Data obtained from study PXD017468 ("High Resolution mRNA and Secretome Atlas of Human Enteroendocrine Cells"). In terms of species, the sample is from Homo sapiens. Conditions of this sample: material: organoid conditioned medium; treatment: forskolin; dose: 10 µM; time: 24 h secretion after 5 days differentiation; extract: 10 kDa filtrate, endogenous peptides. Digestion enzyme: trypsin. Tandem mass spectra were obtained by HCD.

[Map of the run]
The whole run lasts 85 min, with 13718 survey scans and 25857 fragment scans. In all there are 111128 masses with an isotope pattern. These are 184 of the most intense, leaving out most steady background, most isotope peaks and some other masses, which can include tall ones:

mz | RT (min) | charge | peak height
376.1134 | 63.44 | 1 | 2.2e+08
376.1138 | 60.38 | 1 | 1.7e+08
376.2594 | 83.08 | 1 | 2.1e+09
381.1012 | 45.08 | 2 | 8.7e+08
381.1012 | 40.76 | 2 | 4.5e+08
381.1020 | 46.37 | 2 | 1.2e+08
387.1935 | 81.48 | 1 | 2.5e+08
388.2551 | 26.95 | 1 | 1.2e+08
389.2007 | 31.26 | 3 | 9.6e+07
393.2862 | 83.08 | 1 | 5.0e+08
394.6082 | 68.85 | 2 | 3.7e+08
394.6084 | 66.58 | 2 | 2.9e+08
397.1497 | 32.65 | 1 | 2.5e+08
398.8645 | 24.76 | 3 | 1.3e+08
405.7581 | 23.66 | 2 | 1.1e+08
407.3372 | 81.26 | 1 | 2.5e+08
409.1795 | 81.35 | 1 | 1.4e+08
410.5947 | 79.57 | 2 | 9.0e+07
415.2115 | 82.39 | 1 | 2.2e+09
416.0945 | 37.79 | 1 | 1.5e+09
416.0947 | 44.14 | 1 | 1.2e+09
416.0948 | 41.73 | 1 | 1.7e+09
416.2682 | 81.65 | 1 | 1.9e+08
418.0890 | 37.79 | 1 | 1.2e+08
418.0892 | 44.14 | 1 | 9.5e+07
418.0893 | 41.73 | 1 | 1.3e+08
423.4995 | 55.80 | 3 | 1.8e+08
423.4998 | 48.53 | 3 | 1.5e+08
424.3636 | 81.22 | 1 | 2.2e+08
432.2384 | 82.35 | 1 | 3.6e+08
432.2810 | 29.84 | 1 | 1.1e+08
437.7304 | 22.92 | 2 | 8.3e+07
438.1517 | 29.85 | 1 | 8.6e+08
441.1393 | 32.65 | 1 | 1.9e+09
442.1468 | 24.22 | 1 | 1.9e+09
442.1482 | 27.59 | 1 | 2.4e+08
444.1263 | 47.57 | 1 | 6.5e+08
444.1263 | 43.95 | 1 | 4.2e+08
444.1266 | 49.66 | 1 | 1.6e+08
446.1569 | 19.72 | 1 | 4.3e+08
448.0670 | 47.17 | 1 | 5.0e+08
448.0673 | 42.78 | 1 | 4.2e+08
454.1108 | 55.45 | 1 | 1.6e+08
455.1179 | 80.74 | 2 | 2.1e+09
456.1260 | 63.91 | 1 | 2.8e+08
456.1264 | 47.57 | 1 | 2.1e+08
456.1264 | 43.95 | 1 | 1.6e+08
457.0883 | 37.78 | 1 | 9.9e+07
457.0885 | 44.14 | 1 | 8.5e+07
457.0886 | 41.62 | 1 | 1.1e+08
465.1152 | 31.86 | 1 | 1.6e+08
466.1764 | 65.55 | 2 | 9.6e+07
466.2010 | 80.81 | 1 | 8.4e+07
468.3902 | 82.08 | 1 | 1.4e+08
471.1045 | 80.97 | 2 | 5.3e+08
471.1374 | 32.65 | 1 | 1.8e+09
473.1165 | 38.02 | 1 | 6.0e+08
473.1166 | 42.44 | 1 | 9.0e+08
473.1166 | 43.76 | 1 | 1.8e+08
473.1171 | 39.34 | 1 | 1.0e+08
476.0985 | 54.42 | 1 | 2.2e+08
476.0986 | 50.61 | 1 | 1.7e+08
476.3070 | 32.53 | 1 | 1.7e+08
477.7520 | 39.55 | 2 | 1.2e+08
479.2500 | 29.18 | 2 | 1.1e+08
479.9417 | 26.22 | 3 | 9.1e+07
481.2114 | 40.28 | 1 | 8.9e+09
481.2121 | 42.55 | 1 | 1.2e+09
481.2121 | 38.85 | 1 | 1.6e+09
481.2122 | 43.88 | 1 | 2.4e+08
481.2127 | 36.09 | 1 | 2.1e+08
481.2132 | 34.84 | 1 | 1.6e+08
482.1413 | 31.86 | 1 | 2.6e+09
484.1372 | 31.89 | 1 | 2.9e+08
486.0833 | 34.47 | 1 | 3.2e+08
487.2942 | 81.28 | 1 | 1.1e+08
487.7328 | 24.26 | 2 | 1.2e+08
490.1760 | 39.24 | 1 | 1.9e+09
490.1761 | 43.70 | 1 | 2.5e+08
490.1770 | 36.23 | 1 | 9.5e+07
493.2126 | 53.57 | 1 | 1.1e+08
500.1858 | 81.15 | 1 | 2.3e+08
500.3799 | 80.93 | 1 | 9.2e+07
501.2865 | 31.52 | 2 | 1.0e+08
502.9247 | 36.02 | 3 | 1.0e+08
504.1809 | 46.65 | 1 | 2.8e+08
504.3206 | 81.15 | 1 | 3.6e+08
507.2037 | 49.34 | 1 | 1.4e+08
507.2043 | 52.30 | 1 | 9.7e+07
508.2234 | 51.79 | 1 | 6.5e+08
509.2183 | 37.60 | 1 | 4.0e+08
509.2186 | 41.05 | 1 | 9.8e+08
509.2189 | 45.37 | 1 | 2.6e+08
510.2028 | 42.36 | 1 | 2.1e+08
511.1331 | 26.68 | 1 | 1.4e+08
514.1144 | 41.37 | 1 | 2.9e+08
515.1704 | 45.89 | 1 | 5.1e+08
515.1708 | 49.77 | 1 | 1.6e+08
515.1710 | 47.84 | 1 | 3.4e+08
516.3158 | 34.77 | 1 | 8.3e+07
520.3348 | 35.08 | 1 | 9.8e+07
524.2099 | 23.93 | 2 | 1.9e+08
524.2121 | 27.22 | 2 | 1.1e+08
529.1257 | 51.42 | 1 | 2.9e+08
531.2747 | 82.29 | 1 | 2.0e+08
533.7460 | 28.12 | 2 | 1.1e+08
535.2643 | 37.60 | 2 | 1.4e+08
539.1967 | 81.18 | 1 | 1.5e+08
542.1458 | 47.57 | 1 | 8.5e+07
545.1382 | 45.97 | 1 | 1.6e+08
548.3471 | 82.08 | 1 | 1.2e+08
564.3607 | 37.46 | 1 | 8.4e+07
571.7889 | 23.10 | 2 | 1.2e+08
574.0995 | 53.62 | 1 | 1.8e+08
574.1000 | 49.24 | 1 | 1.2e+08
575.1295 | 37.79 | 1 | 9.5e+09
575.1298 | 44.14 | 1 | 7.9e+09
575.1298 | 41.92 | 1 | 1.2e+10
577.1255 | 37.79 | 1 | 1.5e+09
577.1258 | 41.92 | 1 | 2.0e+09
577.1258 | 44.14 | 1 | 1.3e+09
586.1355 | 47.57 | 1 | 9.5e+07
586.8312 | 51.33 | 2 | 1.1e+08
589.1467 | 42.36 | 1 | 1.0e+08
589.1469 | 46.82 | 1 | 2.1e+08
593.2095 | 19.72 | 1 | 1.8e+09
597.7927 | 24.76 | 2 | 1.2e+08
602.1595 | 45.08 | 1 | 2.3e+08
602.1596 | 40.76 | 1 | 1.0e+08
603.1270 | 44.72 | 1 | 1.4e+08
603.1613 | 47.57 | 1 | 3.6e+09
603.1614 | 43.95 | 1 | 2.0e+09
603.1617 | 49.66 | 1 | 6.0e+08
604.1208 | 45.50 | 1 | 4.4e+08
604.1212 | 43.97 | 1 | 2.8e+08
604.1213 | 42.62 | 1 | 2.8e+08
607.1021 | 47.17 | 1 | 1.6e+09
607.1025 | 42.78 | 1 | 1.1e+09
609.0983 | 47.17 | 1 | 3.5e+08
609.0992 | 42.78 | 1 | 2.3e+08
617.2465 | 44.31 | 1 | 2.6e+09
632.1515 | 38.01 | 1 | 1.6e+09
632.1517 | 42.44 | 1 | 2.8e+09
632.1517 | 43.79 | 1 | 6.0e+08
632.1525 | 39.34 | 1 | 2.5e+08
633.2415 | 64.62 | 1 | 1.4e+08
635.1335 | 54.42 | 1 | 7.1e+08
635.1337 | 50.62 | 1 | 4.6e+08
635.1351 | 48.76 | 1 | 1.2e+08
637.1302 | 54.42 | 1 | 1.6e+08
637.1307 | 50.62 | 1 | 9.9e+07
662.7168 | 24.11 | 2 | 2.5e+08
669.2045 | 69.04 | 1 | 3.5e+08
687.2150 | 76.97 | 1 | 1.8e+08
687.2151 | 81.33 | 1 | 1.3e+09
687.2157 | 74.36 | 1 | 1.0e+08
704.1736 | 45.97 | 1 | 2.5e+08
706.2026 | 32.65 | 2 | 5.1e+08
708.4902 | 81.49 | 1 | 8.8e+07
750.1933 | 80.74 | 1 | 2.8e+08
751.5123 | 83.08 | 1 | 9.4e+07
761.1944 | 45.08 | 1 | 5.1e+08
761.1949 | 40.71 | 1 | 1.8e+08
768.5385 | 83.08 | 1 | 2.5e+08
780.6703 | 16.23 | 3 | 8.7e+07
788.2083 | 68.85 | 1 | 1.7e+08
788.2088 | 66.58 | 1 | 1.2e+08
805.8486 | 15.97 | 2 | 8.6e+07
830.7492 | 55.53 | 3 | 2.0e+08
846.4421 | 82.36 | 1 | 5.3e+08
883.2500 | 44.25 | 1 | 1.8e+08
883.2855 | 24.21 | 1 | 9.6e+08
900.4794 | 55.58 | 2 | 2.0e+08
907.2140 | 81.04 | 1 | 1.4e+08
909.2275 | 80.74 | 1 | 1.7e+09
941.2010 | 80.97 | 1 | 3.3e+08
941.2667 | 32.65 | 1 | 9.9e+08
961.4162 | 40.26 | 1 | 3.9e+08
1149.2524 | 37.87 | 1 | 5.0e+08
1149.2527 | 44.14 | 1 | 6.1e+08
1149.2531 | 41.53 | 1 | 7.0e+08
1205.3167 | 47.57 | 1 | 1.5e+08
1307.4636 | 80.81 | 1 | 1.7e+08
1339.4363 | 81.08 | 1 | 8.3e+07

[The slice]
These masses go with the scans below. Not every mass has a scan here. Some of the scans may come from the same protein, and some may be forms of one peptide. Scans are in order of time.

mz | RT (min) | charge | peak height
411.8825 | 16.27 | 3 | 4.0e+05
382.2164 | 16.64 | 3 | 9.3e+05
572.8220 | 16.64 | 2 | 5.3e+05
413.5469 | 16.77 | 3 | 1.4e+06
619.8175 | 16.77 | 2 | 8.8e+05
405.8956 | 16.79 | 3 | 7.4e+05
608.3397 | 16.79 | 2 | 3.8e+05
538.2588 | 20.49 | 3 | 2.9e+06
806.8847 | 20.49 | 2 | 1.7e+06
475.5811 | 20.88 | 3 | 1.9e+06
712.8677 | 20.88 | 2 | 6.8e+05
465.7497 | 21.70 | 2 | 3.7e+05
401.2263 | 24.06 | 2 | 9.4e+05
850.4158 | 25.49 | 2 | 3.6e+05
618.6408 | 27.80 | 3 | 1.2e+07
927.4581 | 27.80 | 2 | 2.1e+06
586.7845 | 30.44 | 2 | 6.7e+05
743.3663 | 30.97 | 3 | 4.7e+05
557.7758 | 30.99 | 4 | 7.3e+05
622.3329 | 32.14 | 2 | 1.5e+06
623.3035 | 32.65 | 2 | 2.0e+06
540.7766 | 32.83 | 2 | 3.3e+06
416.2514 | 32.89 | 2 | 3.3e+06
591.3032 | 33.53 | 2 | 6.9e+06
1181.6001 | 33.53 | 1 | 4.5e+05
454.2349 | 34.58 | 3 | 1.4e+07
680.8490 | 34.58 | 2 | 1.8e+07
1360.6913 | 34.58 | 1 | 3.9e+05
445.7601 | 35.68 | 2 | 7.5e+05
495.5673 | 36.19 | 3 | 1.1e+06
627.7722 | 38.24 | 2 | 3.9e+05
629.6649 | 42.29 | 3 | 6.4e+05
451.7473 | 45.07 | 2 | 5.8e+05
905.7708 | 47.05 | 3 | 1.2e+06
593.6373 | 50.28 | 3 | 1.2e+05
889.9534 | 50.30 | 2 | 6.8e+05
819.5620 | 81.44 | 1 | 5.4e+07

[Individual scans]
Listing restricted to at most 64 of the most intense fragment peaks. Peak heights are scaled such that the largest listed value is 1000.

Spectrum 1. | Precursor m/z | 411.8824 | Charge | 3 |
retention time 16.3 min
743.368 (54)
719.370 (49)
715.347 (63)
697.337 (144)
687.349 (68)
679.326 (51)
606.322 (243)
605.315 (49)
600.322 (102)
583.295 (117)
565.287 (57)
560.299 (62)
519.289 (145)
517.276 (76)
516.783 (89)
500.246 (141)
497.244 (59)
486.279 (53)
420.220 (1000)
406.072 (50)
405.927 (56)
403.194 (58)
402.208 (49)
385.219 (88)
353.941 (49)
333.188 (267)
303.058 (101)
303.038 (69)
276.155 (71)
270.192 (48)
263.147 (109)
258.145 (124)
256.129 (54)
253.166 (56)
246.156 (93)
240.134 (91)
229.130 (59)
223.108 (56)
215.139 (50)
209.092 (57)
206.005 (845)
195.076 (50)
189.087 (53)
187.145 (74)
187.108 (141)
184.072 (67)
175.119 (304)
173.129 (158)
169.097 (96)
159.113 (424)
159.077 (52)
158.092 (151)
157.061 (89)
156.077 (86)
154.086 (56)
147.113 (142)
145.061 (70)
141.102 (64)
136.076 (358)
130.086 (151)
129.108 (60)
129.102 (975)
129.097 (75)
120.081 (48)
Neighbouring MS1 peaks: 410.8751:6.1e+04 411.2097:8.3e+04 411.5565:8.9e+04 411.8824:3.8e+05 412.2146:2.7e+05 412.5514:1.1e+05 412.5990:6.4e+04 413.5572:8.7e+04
Fragment ions:
| m/z | ion |
|---|---|
| 175.119 | y1+ +R |
| 246.156 | y2+ +A |
| 333.188 | y3+ +S |
| 420.220 | y4+ +S |
| 519.289 | y5+ +V |
| 606.322 | y6+ +S |
| 516.783 | y11++ |
| 560.299 | y12++ +S |
| 715.347 | b9+ |
| 158.092 | y1-NH3+ |
| 229.130 | y2-NH3+ |
| 402.208 | y4-H2O+ |
| 403.194 | y4-NH3+ |
| 184.072 | b3-H2O+ |
| 697.337 | b9-H2O+ |
| 687.349 | a9+ |
Assignment: GGSGGRGVSVSSAR (confident)
Source protein: Keratin, type I cytoskeletal 19 (KRT19, P08727) (or a close relative)

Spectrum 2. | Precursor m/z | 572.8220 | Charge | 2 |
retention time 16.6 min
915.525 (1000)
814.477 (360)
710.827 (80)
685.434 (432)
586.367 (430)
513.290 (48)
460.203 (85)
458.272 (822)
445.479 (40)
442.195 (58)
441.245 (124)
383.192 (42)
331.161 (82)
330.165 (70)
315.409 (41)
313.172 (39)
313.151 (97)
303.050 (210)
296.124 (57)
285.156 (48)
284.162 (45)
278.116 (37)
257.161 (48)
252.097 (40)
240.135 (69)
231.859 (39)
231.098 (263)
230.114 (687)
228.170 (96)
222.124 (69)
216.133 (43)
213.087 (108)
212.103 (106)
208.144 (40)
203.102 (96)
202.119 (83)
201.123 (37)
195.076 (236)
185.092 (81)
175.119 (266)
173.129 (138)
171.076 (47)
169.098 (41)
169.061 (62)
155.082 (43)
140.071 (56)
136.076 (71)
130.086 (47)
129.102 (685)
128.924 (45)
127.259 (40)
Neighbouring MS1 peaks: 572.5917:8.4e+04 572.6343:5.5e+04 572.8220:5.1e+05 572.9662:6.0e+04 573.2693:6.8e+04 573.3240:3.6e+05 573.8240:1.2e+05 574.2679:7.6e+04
Fragment ions:
| m/z | ion |
|---|---|
| 175.119 | y1+ +R |
| 458.272 | y4+ +PSV |
| 586.367 | y5+ +K |
| 685.434 | y6+ +V |
| 814.477 | y7+ +E |
| 915.525 | y8+ +T |
| 230.114 | b2+ +TQ |
| 331.161 | b3+ +T |
| 460.203 | b4+ +E |
| 257.161 | y2-NH3+ |
| 441.245 | y4-NH3+ |
| 513.290 | y9-H2O++ |
| 212.103 | b2-H2O+ |
| 213.087 | b2-NH3+ |
| 313.151 | b3-H2O+ |
| 442.195 | b4-H2O+ |
| 202.119 | a2+ |
| 185.092 | int(PS) |
| 203.102 | int(TE-CO) |
| 228.170 | int(VK) |
| 231.098 | int(TE) |
| 284.162 | int(PSV) |
| 330.165 | int(TEV) |
Assignment: TQTEVKPSVR (confident)
Source protein: Endothelial lipase (LIPG, Q9Y5X9)

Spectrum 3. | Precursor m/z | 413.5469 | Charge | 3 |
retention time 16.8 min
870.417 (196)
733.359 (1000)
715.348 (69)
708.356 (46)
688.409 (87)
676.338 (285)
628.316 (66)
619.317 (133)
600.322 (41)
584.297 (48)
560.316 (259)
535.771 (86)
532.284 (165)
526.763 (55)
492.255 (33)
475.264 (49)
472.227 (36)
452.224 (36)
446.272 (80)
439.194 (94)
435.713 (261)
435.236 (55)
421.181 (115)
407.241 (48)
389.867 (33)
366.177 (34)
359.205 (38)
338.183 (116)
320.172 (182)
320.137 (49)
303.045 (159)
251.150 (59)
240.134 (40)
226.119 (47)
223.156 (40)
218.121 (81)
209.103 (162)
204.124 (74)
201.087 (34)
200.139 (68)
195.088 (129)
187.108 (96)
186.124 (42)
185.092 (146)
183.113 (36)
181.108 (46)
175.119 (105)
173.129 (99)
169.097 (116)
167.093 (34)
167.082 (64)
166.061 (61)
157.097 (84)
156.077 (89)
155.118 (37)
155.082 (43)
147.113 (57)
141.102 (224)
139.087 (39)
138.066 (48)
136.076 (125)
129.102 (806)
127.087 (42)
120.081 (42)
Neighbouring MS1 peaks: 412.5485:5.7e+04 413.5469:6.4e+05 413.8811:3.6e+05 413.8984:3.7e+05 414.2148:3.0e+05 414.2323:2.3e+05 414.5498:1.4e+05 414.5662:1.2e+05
Fragment ions:
| m/z | ion |
|---|---|
| 475.264 | y5+ |
| 532.284 | y6+ +G |
| 619.317 | y7+ +S |
| 676.338 | y8+ +G |
| 733.359 | y9+ +G |
| 870.417 | y10+ +H |
| 435.713 | y10++ |
| 492.255 | y11++ +I |
| 535.771 | y12++ +S |
| 584.297 | y13++ +P |
| 389.867 | y13+++ |
| 169.097 | b2+ +AP |
| 187.108 | y2-H2O+ |
| 715.348 | y9-H2O+ |
| 526.763 | y12-H2O++ |
| 141.102 | a2+ |
| 320.172 | int(SIH-H2O) |
| 338.183 | int(SIH) |
| 435.236 | int(PSIH) |
Assignment: APSIHGGSGGRGVS (confident)
Source protein: Keratin, type I cytoskeletal 19 (KRT19, P08727) (or a close relative)

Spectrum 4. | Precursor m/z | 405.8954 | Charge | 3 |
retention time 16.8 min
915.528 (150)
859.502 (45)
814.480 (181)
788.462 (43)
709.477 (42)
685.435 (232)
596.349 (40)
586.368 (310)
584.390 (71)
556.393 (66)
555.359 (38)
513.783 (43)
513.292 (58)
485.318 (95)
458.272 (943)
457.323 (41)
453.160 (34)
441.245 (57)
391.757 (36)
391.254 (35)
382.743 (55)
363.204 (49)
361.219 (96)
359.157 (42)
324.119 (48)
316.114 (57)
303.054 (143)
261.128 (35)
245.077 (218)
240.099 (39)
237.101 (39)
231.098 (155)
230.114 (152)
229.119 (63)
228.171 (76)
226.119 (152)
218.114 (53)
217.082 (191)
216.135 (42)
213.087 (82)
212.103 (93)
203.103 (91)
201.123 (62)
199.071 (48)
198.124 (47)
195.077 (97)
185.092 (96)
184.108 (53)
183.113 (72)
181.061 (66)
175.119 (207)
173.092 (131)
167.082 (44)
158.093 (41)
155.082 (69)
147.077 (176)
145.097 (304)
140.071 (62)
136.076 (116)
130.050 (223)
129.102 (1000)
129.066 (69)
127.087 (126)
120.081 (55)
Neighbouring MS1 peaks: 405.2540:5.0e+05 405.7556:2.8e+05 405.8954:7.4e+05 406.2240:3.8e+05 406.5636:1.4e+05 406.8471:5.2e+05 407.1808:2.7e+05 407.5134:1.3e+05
Relative to scan 2, the neutral mass is about 71.03 Da heavier. Shared peaks include that scan's y1+, y4+, y5+, y6+, y7+ and y8+.
Fragment ions:
| m/z | ion |
|---|---|
| 175.119 | y1+ +R |
| 361.219 | y3+ +SV |
| 458.272 | y4+ +P |
| 586.368 | y5+ +K |
| 685.435 | y6+ +V |
| 814.480 | y7+ +E |
| 915.528 | y8+ +T |
| 173.092 | b2+ +AT |
| 158.093 | y1-NH3+ |
| 441.245 | y4-NH3+ |
| 513.292 | y9-H2O++ |
| 513.783 | y9-NH3++ |
| 155.082 | b2-H2O+ |
| 145.097 | a2+ |
| 359.157 | int(QTE) |
Assignment: ATQTEVKPSVR (confident)
Source protein: Endothelial lipase (LIPG, Q9Y5X9)

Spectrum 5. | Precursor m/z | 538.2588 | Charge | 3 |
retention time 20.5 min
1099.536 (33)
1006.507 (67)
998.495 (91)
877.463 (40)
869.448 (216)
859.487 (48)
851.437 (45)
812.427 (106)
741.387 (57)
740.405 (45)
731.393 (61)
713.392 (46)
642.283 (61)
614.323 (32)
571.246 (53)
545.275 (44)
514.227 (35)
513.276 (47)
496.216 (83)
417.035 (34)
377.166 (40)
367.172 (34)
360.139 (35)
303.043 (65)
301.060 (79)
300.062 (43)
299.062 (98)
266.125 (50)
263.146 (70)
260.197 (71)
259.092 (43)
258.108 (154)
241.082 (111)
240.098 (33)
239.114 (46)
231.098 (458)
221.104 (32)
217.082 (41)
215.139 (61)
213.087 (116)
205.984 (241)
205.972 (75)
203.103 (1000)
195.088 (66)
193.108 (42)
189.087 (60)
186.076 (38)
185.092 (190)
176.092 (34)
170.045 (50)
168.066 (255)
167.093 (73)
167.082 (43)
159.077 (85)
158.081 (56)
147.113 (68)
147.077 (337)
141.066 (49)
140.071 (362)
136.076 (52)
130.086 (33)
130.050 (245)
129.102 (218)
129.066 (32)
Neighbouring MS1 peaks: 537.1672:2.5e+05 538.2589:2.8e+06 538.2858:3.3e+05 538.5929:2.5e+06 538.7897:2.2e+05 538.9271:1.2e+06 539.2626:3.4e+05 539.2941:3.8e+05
Fragment ions:
| m/z | ion |
|---|---|
| 147.077 | y1+ +Q |
| 377.166 | y3+ +TE |
| 514.227 | y4+ +H |
| 571.246 | y5+ +G |
| 642.283 | y6+ +A |
| 231.098 | b2+ +TE |
| 360.139 | b3+ +E |
| 1099.536 | b10+ |
| 129.066 | y1-H2O+ |
| 130.050 | y1-NH3+ |
| 258.108 | y2-H2O+ |
| 259.092 | y2-NH3+ |
| 496.216 | y4-H2O+ |
| 213.087 | b2-H2O+ |
| 203.103 | a2+ |
| 167.093 | int(GH-CO) |
| 195.088 | int(GH) |
| 221.104 | int(HT-H2O) |
| 239.114 | int(HT) |
| 266.125 | int(AGH) |
| 367.172 | int(AGHT) |
| 513.276 | int(ELNR) |
Assignment: TEELNREVAGHTEQ (confident)
Source protein: Keratin, type I cytoskeletal 19 (KRT19, P08727) (or a close relative)

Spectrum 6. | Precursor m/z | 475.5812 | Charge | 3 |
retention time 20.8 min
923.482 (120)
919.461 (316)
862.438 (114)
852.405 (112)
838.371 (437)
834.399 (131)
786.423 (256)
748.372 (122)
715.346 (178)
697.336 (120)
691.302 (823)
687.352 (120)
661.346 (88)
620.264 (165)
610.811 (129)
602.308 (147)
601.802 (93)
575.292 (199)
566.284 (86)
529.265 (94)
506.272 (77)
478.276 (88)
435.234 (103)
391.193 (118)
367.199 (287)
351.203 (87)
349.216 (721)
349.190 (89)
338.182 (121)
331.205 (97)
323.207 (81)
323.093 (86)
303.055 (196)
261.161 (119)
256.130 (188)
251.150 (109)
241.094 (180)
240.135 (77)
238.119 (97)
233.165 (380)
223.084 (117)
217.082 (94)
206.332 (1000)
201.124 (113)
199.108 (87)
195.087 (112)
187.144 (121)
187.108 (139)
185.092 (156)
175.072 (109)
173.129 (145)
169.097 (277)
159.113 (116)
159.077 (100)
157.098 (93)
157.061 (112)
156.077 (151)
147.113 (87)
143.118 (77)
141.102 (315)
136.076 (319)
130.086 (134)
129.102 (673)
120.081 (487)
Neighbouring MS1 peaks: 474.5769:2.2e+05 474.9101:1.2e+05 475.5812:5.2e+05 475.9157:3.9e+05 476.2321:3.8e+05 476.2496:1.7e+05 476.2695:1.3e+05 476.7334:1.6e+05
Compared with scan 3, the neutral mass is about 186.10 Da heavier. Recurring here: scan 3's b2+. Moved by the same mass: scan 3's y8+ to 862.438 (y10+ here), y9+ to 919.461 (y11+ here).
Fragment ions:
| m/z | ion |
|---|---|
| 862.438 | y10+ |
| 919.461 | y11+ +G |
| 169.097 | b2+ +AP |
| 256.130 | b3+ +S |
| 506.272 | b5+ +IH |
| 610.811 | b14++ |
| 187.108 | y2-H2O+ |
| 238.119 | b3-H2O+ |
| 351.203 | b4-H2O+ |
| 602.308 | b7-H2O+ |
| 601.802 | b14-H2O++ |
| 141.102 | a2+ |
| 478.276 | a5+ |
Assignment: APSIHGGSGGRGVSVS (probable)
Source protein: Keratin, type I cytoskeletal 19 (KRT19, P08727) (or a close relative)

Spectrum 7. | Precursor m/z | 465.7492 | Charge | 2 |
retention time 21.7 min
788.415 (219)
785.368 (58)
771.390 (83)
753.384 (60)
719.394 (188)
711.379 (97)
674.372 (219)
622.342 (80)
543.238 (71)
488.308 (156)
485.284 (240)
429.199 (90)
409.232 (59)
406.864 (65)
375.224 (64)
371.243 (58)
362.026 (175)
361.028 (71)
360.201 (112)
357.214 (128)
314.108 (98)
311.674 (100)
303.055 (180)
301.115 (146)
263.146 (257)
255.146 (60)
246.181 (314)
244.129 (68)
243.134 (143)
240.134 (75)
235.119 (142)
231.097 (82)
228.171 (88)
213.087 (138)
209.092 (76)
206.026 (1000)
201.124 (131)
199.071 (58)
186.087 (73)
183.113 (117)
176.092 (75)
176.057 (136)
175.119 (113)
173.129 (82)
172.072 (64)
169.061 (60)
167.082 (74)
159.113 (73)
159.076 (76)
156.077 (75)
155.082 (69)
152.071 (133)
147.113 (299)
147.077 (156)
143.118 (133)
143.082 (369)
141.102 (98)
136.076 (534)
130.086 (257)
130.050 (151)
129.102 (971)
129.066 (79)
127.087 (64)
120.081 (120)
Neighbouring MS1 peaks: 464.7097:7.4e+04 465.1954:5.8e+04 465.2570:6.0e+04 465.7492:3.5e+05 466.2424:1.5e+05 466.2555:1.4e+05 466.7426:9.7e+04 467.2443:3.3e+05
Fragment ions:
| m/z | ion |
|---|---|
| 147.113 | y1+ +K |
| 246.181 | y2+ +V |
| 375.224 | y3+ +E |
| 488.308 | y4+ +L |
| 674.372 | y6+ +GE |
| 788.415 | y7+ +N |
| 143.082 | b2+ +AA |
| 129.102 | y1-H2O+ |
| 130.086 | y1-NH3+ |
| 228.171 | y2-H2O+ |
| 357.214 | y3-H2O+ |
| 771.390 | y7-NH3+ |
| 301.115 | int(NGE) |
| 429.199 | int(GELE) |
Assignment: AANGELEVK (confident)
Source protein: Keratin, type I cytoskeletal 19 (KRT19, P08727) (or a close relative)

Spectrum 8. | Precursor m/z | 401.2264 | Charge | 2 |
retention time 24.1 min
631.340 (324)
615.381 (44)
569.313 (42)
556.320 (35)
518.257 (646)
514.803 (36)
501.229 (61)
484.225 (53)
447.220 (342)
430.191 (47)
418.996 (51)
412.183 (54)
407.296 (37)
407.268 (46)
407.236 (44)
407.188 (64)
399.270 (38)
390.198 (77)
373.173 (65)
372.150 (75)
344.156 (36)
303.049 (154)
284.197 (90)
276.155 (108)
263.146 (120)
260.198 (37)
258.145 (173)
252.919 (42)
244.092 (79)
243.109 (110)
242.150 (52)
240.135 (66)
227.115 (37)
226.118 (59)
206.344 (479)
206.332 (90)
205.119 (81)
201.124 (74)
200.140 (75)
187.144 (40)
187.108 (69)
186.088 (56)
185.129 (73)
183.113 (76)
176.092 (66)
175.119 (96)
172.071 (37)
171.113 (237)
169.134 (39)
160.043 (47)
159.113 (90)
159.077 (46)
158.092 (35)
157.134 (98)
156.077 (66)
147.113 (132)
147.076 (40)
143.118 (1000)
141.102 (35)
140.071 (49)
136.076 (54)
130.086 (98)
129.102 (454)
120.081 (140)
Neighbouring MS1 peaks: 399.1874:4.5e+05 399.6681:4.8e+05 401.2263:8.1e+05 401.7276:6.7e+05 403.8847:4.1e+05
Fragment ions:
| m/z | ion |
|---|---|
| 147.113 | y1+ +K |
| 276.155 | y2+ +E |
| 390.198 | y3+ +N |
| 447.220 | y4+ +G |
| 518.257 | y5+ +A |
| 631.340 | y6+ +L |
| 171.113 | b2+ +GL |
| 284.197 | b3+ +L |
| 129.102 | y1-H2O+ |
| 130.086 | y1-NH3+ |
| 258.145 | y2-H2O+ |
| 373.173 | y3-NH3+ |
| 430.191 | y4-NH3+ |
| 501.229 | y5-NH3+ |
| 143.118 | a2+ |
| 157.134 | int(LA-CO) |
| 172.071 | int(GN) |
| 185.129 | int(LA) |
| 242.150 | int(LAG) |
| 243.109 | int(AGN) |
| 244.092 | int(NE) |
| 372.150 | int(AGNE) |
Assignment: GLLAGNEK (confident)
Source protein: Keratin, type I cytoskeletal 19 (KRT19, P08727) (or a close relative)

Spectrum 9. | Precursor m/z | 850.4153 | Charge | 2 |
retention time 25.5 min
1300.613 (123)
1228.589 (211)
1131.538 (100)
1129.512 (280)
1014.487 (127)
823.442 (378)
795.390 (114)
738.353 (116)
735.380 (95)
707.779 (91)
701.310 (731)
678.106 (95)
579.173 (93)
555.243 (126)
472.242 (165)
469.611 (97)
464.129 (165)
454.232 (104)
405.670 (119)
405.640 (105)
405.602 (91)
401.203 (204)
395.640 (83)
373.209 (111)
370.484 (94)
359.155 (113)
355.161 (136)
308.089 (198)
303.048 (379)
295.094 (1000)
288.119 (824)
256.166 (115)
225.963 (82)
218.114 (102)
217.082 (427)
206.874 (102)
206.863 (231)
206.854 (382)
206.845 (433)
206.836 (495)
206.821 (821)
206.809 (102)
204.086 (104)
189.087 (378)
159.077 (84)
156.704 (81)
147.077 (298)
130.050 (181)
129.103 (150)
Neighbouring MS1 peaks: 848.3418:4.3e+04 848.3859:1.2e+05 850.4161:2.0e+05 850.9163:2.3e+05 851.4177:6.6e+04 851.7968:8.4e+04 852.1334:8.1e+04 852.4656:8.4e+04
Fragment ions:
| m/z | ion |
|---|---|
| 147.077 | y1+ +Q |
| 218.114 | y2+ +A |
| 701.310 | y7+ |
| 1014.487 | y11+ |
| 1129.512 | y12+ +D |
| 1228.589 | y13+ +V |
| 217.082 | b2+ +SE |
| 288.119 | b3+ +A |
| 401.203 | b4+ +L |
| 472.242 | b5+ +A |
| 130.050 | y1-NH3+ |
| 454.232 | b5-H2O+ |
| 189.087 | a2+ |
| 373.209 | a4+ |
| 256.166 | int(ALA) |
| 355.161 | int(PGAE) |
| 555.243 | int(PGAEEA) |
Assignment: SEALAVDGAGKPGAEEAQ (confident)
Source protein: Chromogranin-A (CHGA, P10645)

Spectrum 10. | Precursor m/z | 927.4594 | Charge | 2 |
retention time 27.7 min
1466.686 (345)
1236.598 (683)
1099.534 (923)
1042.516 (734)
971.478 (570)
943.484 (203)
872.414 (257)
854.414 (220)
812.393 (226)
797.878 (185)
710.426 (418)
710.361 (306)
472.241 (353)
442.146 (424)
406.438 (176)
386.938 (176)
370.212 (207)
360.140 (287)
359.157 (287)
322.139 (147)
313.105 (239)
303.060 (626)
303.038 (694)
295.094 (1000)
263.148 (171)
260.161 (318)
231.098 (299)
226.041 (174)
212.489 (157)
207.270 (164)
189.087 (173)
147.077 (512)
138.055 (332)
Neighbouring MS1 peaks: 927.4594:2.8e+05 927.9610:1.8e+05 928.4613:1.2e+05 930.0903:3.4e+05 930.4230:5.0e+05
Relative to scan 5, the neutral mass is about 241.15 Da heavier. Shared peaks include scan 5's b2+, b3+, b10+ and y1+. Moved by the same mass: scan 5's y5+ to 812.393 (y7+ here).
Fragment ions:
| m/z | ion |
|---|---|
| 147.077 | y1+ +Q |
| 260.161 | y2+ +L |
| 812.393 | y7+ |
| 231.098 | b2+ +TE |
| 360.140 | b3+ +E |
| 872.414 | b7+ |
| 971.478 | b8+ +V |
| 1042.516 | b9+ +A |
| 1099.534 | b10+ +G |
| 1236.598 | b11+ +H |
| 1466.686 | b13+ +TE |
| 797.878 | b14++ +Q |
| 854.414 | b15++ +L |
| 370.212 | y3-H2O+ |
| 943.484 | a8+ |
| 359.157 | int(TEQ) |
| 472.241 | int(TEQL) |
Assignment: TEELNREVAGHTEQLQ (confident)
Source protein: Keratin, type I cytoskeletal 19 (KRT19, P08727) (or a close relative)

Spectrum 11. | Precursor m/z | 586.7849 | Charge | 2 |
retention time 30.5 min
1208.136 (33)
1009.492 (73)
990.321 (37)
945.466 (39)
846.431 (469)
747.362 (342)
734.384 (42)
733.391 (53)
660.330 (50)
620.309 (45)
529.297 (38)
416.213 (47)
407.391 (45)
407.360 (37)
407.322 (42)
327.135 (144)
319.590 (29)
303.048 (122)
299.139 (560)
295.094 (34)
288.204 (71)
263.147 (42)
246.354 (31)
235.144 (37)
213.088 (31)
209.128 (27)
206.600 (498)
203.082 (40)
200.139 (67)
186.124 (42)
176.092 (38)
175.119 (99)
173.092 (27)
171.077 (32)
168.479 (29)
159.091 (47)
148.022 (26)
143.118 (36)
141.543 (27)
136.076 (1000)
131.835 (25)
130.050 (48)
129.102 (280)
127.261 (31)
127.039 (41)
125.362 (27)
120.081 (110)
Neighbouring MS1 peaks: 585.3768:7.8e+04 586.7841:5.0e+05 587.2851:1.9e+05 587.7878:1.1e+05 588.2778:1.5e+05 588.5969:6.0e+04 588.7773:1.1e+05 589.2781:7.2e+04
Fragment ions:
| m/z | ion |
|---|---|
| 175.119 | y1+ +R |
| 288.204 | y2+ +L |
| 660.330 | y5+ +NEE |
| 747.362 | y6+ +S |
| 846.431 | y7+ +V |
| 1009.492 | y8+ +Y |
| 327.135 | b2+ +YY |
| 299.139 | a2+ |
| 136.076 | immonium Y |
Assignment: YYVSNEELR (confident)
Source protein: Elongation factor 1-gamma (EEF1G, P26641)

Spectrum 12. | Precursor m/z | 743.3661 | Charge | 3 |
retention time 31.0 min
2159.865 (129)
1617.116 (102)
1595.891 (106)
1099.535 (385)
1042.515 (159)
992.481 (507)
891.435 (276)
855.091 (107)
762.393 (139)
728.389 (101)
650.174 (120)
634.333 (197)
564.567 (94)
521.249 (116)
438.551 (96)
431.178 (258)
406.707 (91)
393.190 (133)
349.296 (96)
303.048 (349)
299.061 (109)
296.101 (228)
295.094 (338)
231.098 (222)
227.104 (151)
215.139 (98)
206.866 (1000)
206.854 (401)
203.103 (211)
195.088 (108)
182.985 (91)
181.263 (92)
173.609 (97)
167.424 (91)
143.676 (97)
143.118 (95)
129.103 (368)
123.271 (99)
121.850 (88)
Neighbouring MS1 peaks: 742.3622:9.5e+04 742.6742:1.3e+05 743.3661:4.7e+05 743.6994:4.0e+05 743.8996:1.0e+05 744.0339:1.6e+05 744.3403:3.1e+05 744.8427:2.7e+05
Compared with scan 10, the neutral mass is about 374.17 Da heavier. Recurring here: that scan's b2+, b9+ and b10+. Moved by the same mass: that scan's y1+ to 521.249 (y4+ here), y2+ to 634.333 (y5+ here).
Fragment ions:
| m/z | ion |
|---|---|
| 393.190 | y3+ +MSR |
| 521.249 | y4+ +Q |
| 634.333 | y5+ +L |
| 762.393 | y6+ +Q |
| 891.435 | y7+ +E |
| 992.481 | y8+ +T |
| 231.098 | b2+ +TE |
| 1042.515 | b9+ |
| 1099.535 | b10+ +G |
| 203.103 | a2+ |
Assignment: TEELNREVAGHTEQLQMSR (confident)
Source protein: Keratin, type I cytoskeletal 19 (KRT19, P08727) (or a close relative)

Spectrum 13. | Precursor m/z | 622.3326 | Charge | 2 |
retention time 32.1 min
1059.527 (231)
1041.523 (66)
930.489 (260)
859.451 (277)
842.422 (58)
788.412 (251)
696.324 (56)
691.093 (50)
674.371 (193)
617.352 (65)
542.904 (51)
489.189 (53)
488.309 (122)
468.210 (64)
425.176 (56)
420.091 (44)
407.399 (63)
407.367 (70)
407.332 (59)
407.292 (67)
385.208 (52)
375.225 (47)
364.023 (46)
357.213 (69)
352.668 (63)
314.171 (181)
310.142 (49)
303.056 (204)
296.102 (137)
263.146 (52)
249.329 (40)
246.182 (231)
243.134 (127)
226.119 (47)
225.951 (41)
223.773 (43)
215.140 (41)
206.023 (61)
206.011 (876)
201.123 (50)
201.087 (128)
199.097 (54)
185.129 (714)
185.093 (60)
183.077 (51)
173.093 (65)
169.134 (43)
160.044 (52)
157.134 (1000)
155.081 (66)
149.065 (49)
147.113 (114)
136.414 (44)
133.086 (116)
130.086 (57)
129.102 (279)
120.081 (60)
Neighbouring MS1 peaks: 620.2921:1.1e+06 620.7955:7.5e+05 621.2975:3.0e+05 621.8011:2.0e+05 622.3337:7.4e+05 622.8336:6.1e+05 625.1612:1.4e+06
Compared with scan 7, the neutral mass is about 313.17 Da heavier. The peaks in common include that scan's y1+, y2+, y3+, y4+, y6+ and y7+.
Fragment ions:
| m/z | ion |
|---|---|
| 147.113 | y1+ +K |
| 246.182 | y2+ +V |
| 375.225 | y3+ +E |
| 488.309 | y4+ +L |
| 617.352 | y5+ +E |
| 674.371 | y6+ +G |
| 788.412 | y7+ +N |
| 859.451 | y8+ +A |
| 930.489 | y9+ +A |
| 1059.527 | y10+ +E |
| 185.129 | b2+ +AL |
| 314.171 | b3+ +E |
| 385.208 | b4+ +A |
| 129.102 | y1-H2O+ |
| 130.086 | y1-NH3+ |
| 357.213 | y3-H2O+ |
| 842.422 | y8-NH3+ |
| 1041.523 | y10-H2O+ |
| 157.134 | a2+ |
| 173.093 | int(EA-CO) |
| 183.077 | int(EA-H2O) |
| 201.087 | int(EA) |
| 215.140 | int(LE-CO) |
| 243.134 | int(LE) |
Assignment: ALEAANGELEVK (confident)
Source protein: Keratin, type I cytoskeletal 19 (KRT19, P08727) (or a close relative)

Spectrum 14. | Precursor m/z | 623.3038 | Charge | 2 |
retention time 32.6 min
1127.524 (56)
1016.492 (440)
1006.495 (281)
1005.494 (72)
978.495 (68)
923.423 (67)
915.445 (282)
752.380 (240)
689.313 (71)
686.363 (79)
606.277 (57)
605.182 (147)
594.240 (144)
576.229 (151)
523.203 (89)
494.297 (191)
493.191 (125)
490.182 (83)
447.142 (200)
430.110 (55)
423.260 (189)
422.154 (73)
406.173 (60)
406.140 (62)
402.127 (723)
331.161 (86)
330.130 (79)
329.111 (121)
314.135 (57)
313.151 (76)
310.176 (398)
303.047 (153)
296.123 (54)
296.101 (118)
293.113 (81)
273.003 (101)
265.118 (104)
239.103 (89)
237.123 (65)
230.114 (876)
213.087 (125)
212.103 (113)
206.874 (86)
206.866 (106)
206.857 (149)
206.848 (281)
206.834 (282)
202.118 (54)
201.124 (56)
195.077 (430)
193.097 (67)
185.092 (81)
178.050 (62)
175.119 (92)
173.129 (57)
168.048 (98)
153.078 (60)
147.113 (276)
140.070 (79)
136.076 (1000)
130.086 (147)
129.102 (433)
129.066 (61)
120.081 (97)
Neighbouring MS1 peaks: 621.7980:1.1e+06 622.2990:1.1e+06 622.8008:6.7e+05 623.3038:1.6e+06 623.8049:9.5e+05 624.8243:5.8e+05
Fragment ions:
| m/z | ion |
|---|---|
| 147.113 | y1+ +K |
| 310.176 | y2+ +Y |
| 423.260 | y3+ +L |
| 494.297 | y4+ +A |
| 752.380 | y6+ +EE |
| 915.445 | y7+ +Y |
| 1016.492 | y8+ +T |
| 230.114 | b2+ +TQ |
| 331.161 | b3+ +T |
| 129.102 | y1-H2O+ |
| 130.086 | y1-NH3+ |
| 1127.524 | y9-NH3+ |
| 212.103 | b2-H2O+ |
| 213.087 | b2-NH3+ |
| 313.151 | b3-H2O+ |
| 314.135 | b3-NH3+ |
| 202.118 | a2+ |
| 237.123 | int(TY-CO) |
| 265.118 | int(TY) |
| 293.113 | int(YE) |
| 330.130 | int(EEA) |
| 422.154 | int(YEE) |
| 493.191 | int(YEEA) |
| 523.203 | int(TYEE) |
| 136.076 | immonium Y |
Assignment: TQTYEEALYK (confident)
Source protein: Anterior gradient protein 2 homolog (AGR2, O95994)

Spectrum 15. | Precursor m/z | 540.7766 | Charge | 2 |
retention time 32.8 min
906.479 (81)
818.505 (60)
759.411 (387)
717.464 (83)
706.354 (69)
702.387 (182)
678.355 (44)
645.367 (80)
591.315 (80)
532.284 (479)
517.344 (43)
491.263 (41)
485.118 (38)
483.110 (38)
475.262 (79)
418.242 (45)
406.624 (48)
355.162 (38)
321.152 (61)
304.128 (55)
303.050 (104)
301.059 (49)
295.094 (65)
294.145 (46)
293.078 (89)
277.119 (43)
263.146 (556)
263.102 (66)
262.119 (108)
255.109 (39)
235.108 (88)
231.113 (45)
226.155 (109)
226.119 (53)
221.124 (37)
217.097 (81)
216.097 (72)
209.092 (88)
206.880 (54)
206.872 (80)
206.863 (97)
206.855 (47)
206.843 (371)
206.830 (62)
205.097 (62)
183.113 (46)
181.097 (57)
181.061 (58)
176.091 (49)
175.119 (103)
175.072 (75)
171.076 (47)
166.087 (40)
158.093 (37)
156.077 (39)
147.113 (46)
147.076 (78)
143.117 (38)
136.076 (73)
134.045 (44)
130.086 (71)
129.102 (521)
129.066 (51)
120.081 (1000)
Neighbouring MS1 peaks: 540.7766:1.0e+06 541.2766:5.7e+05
Fragment ions:
| m/z | ion |
|---|---|
| 175.119 | y1+ +R |
| 418.242 | y4+ +GSV |
| 475.262 | y5+ +G |
| 532.284 | y6+ +G |
| 645.367 | y7+ +L |
| 702.387 | y8+ +G |
| 759.411 | y9+ +G |
| 906.479 | y10+ +F |
| 175.072 | b2+ +SS |
| 158.093 | y1-NH3+ |
| 304.128 | b3-H2O+ |
| 147.076 | a2+ |
| 294.145 | a3+ |
| 262.119 | int(FGG) |
| 120.081 | immonium F |
Assignment: SSFGGLGGGSVR (confident)
Source protein: Keratin, type I cytoskeletal 19 (KRT19, P08727) (or a close relative)

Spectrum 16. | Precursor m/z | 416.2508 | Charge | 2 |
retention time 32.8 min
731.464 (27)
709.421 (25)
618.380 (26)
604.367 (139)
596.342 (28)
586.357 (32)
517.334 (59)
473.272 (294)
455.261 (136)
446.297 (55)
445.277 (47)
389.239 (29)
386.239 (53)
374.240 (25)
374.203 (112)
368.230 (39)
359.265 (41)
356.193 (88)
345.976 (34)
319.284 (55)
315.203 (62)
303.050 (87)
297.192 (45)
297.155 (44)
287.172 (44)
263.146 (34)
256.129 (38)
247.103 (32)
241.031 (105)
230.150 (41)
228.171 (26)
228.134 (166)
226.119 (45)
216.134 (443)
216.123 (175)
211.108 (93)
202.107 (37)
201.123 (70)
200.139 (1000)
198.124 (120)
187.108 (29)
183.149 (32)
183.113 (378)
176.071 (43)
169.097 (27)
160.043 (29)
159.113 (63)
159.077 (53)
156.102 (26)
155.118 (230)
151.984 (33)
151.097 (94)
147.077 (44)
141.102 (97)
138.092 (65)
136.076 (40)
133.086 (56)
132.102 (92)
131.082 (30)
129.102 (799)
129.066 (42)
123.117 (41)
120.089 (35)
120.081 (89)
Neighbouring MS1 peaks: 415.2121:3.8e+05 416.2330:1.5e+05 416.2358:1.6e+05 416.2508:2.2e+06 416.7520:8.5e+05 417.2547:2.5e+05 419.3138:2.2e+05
Fragment ions:
| m/z | ion |
|---|---|
| 132.102 | y1+ +L |
| 359.265 | y3+ +KV |
| 446.297 | y4+ +S |
| 517.334 | y5+ +A |
| 604.367 | y6+ +S |
| 228.134 | b2+ +NL |
| 586.357 | y6-H2O+ |
| 211.108 | b2-NH3+ |
| 297.155 | b3-H2O+ |
| 200.139 | a2+ |
| 287.172 | a3+ |
| 297.192 | int(SKV-H2O) |
| 315.203 | int(SKV) |
| 374.203 | int(SASK) |
| 386.239 | int(ASKV) |
Assignment: NLSASKVL (probable)
Source protein: Keratin, type I cytoskeletal 19 (KRT19, P08727) (or a close relative)

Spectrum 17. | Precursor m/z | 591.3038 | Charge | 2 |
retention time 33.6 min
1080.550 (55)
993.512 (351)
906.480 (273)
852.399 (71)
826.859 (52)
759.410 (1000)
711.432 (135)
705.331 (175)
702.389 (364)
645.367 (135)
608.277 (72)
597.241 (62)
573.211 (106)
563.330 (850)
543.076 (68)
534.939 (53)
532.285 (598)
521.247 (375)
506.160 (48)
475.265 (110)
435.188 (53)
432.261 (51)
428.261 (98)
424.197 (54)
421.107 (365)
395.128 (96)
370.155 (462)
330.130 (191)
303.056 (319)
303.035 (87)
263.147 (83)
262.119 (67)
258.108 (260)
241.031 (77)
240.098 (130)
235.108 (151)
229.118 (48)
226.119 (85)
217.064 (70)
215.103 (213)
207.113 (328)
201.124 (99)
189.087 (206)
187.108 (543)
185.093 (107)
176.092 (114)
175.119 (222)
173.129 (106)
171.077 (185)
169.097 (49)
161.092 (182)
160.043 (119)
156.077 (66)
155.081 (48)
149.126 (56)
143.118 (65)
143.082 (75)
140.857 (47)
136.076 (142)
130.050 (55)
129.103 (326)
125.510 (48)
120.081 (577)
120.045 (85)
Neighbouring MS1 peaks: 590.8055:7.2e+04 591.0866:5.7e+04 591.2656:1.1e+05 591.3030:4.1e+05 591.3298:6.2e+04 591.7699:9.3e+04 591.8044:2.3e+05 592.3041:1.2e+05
Relative to scan 15, the neutral mass is about 101.05 Da heavier. The peaks in common include that scan's y1+, y5+, y6+, y7+, y8+, y9+ and y10+.
Fragment ions:
| m/z | ion |
|---|---|
| 175.119 | y1+ +R |
| 475.265 | y5+ |
| 532.285 | y6+ +G |
| 645.367 | y7+ +L |
| 702.389 | y8+ +G |
| 759.410 | y9+ +G |
| 906.480 | y10+ +F |
| 993.512 | y11+ +S |
| 1080.550 | y12+ +S |
| 189.087 | b2+ +TS |
| 171.077 | b2-H2O+ |
| 258.108 | b3-H2O+ |
| 161.092 | a2+ |
| 262.119 | int(FGG) |
| 120.081 | immonium F |
Assignment: TSSFGGLGGGSVR (confident)
Source protein: Keratin, type I cytoskeletal 19 (KRT19, P08727) (or a close relative)

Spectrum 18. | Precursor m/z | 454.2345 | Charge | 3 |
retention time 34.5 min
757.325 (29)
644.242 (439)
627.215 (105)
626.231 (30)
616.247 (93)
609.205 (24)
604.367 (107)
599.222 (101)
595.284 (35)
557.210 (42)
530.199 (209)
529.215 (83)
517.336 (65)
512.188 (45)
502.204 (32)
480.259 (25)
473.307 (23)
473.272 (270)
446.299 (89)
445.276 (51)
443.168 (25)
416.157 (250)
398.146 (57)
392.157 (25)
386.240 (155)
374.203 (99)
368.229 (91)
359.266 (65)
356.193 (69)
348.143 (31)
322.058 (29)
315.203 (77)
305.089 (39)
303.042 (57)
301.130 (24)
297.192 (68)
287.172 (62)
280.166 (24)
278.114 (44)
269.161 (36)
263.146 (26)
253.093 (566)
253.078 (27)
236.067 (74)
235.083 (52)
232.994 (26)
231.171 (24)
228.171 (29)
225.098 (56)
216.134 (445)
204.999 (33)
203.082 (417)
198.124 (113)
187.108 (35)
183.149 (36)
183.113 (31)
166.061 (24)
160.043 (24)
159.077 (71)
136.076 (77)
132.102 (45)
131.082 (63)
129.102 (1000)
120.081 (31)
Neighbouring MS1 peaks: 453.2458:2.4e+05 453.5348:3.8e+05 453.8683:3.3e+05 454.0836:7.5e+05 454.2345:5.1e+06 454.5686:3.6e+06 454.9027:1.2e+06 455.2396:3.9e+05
Compared with scan 16, the neutral mass is about 529.19 Da heavier. The peaks in common include scan 16's y1+, y3+, y4+, y5+ and y6+. Shifted by that mass: that scan's b2+ to 757.325 (b6+ here).
Fragment ions:
| m/z | ion |
|---|---|
| 132.102 | y1+ +L |
| 231.171 | y2+ +V |
| 359.266 | y3+ +K |
| 446.299 | y4+ +S |
| 517.336 | y5+ +A |
| 604.367 | y6+ +S |
| 473.272 | y9++ +NNL |
| 253.093 | b2+ +DH |
| 416.157 | b3+ +Y |
| 530.199 | b4+ +N |
| 644.242 | b5+ +N |
| 757.325 | b6+ +L |
| 235.083 | b2-H2O+ |
| 398.146 | b3-H2O+ |
| 512.188 | b4-H2O+ |
| 626.231 | b5-H2O+ |
| 627.215 | b5-NH3+ |
| 225.098 | a2+ |
| 502.204 | a4+ |
| 616.247 | a5+ |
| 269.161 | int(ASK-H2O) |
| 287.172 | int(ASK) |
| 297.192 | int(SKV-H2O) |
| 315.203 | int(SKV) |
| 374.203 | int(SASK) |
| 386.240 | int(ASKV) |
| 392.157 | int(YNN) |
| 529.215 | int(HYNN) |
| 136.076 | immonium Y |
Assignment: DHYNNLSASKVL (confident)
Source protein: Keratin, type I cytoskeletal 19 (KRT19, P08727) (or a close relative)

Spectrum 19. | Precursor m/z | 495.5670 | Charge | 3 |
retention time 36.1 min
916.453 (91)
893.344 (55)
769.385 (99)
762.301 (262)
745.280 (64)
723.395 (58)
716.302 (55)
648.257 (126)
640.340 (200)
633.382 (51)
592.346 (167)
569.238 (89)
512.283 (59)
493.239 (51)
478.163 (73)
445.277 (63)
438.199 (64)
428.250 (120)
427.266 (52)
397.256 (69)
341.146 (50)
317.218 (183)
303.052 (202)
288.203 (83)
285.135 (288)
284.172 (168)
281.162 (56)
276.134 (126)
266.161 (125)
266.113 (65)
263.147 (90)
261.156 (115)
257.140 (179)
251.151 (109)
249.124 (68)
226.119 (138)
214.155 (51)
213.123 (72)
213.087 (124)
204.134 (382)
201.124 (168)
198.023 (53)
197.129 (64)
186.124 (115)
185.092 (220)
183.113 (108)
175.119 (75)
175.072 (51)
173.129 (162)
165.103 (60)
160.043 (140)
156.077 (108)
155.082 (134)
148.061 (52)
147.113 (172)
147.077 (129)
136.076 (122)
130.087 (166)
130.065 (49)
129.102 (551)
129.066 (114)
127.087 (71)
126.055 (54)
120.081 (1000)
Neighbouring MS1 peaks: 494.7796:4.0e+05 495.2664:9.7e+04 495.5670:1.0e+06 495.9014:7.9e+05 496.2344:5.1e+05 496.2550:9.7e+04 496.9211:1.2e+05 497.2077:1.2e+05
Fragment ions:
| m/z | ion |
|---|---|
| 147.113 | y1+ +K |
| 284.172 | y2+ +H |
| 397.256 | y3+ +I |
| 512.283 | y4+ +D |
| 640.340 | y6+ +GA |
| 769.385 | y7+ +E |
| 916.453 | y8+ +F |
| 213.087 | b2+ +DP |
| 341.146 | b4+ +AG |
| 438.199 | b5+ +P |
| 569.238 | b6+ +M |
| 716.302 | b7+ +F |
| 129.102 | y1-H2O+ |
| 130.087 | y1-NH3+ |
| 266.161 | y2-H2O+ |
| 266.113 | b3-H2O+ |
| 185.092 | a2+ |
| 226.119 | int(PAG) |
| 120.081 | immonium F |
Assignment: DPAGPMFEGADIHK (confident)
Source protein: Endothelial lipase (LIPG, Q9Y5X9)

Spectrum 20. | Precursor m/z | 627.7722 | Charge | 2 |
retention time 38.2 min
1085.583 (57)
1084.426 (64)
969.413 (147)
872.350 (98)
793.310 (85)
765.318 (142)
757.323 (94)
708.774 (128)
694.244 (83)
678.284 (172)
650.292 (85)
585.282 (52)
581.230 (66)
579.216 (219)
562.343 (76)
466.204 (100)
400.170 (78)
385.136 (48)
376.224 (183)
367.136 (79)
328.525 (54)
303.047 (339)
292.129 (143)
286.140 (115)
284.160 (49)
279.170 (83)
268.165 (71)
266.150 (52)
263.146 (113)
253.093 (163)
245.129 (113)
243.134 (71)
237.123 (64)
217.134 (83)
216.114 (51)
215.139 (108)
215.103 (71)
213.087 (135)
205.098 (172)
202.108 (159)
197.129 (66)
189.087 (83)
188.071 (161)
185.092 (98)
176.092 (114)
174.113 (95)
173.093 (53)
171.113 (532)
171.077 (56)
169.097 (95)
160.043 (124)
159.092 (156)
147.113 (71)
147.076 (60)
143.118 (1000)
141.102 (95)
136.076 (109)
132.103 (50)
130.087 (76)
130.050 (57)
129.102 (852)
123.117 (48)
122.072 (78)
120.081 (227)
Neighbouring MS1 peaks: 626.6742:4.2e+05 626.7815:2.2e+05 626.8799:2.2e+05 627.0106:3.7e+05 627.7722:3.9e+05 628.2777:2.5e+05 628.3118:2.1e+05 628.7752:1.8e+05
Fragment ions:
| m/z | ion |
|---|---|
| 205.098 | y1+ +W |
| 292.129 | y2+ +S |
| 585.282 | y5+ +GHV |
| 757.323 | y7+ +GD |
| 872.350 | y8+ +D |
| 969.413 | y9+ +P |
| 1084.426 | y10+ +D |
| 171.113 | b2+ +AV |
| 286.140 | b3+ +D |
| 143.118 | a2+ |
| 367.136 | int(GDGH) |
| 385.136 | int(DPDG) |
| 579.216 | int(PDGDGH) |
| 159.092 | immonium W |
Assignment: AVDPDGDGHVSW (confident)
Source protein: 45 kDa calcium-binding protein (SDF4, Q9BRK5)

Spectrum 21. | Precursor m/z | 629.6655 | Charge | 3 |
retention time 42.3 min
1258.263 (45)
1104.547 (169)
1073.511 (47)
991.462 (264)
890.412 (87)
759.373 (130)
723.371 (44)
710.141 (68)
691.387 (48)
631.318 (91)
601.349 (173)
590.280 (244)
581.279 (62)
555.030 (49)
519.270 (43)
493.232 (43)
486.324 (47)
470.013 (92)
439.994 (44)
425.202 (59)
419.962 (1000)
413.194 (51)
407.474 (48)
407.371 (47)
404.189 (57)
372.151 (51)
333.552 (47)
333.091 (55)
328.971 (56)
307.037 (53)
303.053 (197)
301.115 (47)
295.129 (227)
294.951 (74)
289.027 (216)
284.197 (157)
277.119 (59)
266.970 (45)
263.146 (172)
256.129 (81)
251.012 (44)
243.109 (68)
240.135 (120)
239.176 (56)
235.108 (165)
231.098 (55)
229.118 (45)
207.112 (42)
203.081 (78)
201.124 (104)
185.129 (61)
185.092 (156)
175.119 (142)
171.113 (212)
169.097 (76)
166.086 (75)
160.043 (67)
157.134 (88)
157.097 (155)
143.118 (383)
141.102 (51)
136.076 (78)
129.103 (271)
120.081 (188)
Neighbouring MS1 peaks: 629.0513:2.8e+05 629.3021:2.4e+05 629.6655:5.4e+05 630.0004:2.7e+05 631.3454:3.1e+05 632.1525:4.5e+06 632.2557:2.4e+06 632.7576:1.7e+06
Fragment ions:
| m/z | ion |
|---|---|
| 175.119 | y1+ +R |
| 404.189 | y3+ +ND |
| 631.318 | y5+ +NL |
| 759.373 | y6+ +Q |
| 890.412 | y7+ +M |
| 991.462 | y8+ +T |
| 1104.547 | y9+ +L |
| 171.113 | b2+ +GL |
| 284.197 | b3+ +L |
| 143.118 | a2+ |
| 243.109 | int(AGN) |
| 301.115 | int(GNE) |
| 372.151 | int(AGNE) |
Assignment: GLLAGNEKLTMQNLNDR (confident)
Source protein: Keratin, type I cytoskeletal 19 (KRT19, P08727) (or a close relative)

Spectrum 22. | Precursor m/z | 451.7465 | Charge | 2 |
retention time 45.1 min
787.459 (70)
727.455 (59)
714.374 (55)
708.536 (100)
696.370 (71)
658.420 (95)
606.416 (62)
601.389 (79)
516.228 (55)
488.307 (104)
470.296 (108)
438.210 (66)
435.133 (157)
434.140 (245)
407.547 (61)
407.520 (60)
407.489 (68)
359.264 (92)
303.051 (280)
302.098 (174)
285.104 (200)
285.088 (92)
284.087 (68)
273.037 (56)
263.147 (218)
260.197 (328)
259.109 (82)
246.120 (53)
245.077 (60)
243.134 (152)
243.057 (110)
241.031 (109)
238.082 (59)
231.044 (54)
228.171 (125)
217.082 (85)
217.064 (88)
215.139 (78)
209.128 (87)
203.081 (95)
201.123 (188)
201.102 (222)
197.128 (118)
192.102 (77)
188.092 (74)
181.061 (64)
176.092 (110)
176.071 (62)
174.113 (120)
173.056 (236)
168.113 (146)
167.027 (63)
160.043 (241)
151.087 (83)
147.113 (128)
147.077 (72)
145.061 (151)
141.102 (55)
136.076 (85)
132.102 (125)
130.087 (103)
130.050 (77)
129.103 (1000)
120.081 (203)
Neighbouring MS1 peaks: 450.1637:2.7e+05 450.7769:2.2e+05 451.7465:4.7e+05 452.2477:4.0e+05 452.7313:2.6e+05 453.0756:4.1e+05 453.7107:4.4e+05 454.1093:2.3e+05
Fragment ions:
| m/z | ion |
|---|---|
| 147.113 | y1+ +K |
| 260.197 | y2+ +L |
| 488.307 | y4+ +DL |
| 658.420 | y6+ +LG |
| 245.077 | b2+ +ED |
| 129.103 | y1-H2O+ |
| 130.087 | y1-NH3+ |
| 470.296 | y4-H2O+ |
| 217.082 | a2+ |
Assignment: EDLGDLLK (possible); or ADDILDLK (unlikely)
The evidence is split between these peptides.
Source protein: Endothelial lipase (LIPG, Q9Y5X9), if the peptide is right

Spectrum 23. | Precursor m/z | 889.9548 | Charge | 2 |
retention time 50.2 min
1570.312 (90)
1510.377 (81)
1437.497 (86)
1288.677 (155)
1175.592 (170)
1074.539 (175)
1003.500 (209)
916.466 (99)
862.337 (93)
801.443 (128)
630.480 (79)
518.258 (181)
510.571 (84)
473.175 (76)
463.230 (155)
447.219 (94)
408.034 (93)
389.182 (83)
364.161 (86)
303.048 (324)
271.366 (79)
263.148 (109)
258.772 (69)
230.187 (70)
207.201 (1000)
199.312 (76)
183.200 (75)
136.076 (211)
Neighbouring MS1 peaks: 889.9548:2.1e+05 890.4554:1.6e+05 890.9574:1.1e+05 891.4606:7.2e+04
Fragment ions:
| m/z | ion |
|---|---|
| 447.219 | y4+ |
| 518.258 | y5+ +A |
| 801.443 | y8+ +GLL |
| 916.466 | y9+ +D |
| 1003.500 | y10+ +S |
| 1074.539 | y11+ +A |
| 1175.592 | y12+ +T |
| 1288.677 | y13+ +L |
| 136.076 | immonium Y |
Assignment: GGYGGVLTASDGLLAGNEK (probable)
Source protein: Keratin, type I cytoskeletal 19 (KRT19, P08727) (or a close relative)

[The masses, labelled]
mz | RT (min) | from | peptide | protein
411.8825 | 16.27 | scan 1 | GGSGGRGVSVSSAR | KRT19 (or a close relative)
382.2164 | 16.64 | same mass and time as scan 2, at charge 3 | TQTEVKPSVR | LIPG
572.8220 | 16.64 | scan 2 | TQTEVKPSVR | LIPG
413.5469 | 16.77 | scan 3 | APSIHGGSGGRGVS | KRT19 (or a close relative)
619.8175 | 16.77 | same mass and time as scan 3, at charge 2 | APSIHGGSGGRGVS | KRT19 (or a close relative)
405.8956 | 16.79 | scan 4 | ATQTEVKPSVR | LIPG
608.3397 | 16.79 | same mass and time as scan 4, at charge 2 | ATQTEVKPSVR | LIPG
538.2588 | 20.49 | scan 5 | TEELNREVAGHTEQ | KRT19 (or a close relative)
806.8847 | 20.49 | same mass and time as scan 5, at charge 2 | TEELNREVAGHTEQ | KRT19 (or a close relative)
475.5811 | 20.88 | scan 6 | APSIHGGSGGRGVSVS | KRT19 (or a close relative)
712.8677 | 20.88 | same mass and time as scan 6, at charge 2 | APSIHGGSGGRGVSVS | KRT19 (or a close relative)
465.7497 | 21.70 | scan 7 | AANGELEVK | KRT19 (or a close relative)
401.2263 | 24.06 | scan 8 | GLLAGNEK | KRT19 (or a close relative)
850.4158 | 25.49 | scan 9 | SEALAVDGAGKPGAEEAQ | CHGA
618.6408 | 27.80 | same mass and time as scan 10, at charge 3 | TEELNREVAGHTEQLQ | KRT19 (or a close relative)
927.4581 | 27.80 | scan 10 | TEELNREVAGHTEQLQ | KRT19 (or a close relative)
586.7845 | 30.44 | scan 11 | YYVSNEELR | EEF1G
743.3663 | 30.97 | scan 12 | TEELNREVAGHTEQLQMSR | KRT19 (or a close relative)
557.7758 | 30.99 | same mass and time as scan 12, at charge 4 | TEELNREVAGHTEQLQMSR | KRT19 (or a close relative)
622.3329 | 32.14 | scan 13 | ALEAANGELEVK | KRT19 (or a close relative)
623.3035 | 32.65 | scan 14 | TQTYEEALYK | AGR2
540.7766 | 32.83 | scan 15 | SSFGGLGGGSVR | KRT19 (or a close relative)
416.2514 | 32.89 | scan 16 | NLSASKVL | KRT19 (or a close relative)
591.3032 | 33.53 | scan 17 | TSSFGGLGGGSVR | KRT19 (or a close relative)
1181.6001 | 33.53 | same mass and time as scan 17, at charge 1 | TSSFGGLGGGSVR | KRT19 (or a close relative)
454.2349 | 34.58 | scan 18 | DHYNNLSASKVL | KRT19 (or a close relative)
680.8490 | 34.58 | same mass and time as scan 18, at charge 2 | DHYNNLSASKVL | KRT19 (or a close relative)
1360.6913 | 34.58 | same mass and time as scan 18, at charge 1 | DHYNNLSASKVL | KRT19 (or a close relative)
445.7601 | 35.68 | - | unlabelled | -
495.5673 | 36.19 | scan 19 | DPAGPMFEGADIHK | LIPG
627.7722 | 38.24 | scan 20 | AVDPDGDGHVSW | SDF4
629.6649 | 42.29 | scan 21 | GLLAGNEKLTMQNLNDR | KRT19 (or a close relative)
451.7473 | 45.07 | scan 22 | EDLGDLLK (uncertain) | LIPG, if the peptide is right
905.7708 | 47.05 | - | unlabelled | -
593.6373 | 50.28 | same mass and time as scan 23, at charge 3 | GGYGGVLTASDGLLAGNEK | KRT19 (or a close relative)
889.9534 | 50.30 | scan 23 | GGYGGVLTASDGLLAGNEK | KRT19 (or a close relative)
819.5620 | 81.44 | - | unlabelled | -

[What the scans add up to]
- Scans 1, 3, 5, 6, 7, 8, 10, 12, 13, 15, 16, 17, 18, 21 and 23: 15 peptides of Keratin, type I cytoskeletal 19 (KRT19, P08727). These scans cover residues 12-24, 33-51, 63-90, 100-111, 275-293 and 389-400 of its 400 residues.
- Scans 2, 4 and 19: 3 peptides of Endothelial lipase (LIPG, Q9Y5X9). These scans cover residues 40-50 and 193-206 of its 500 residues. Scan 22 may belong here too.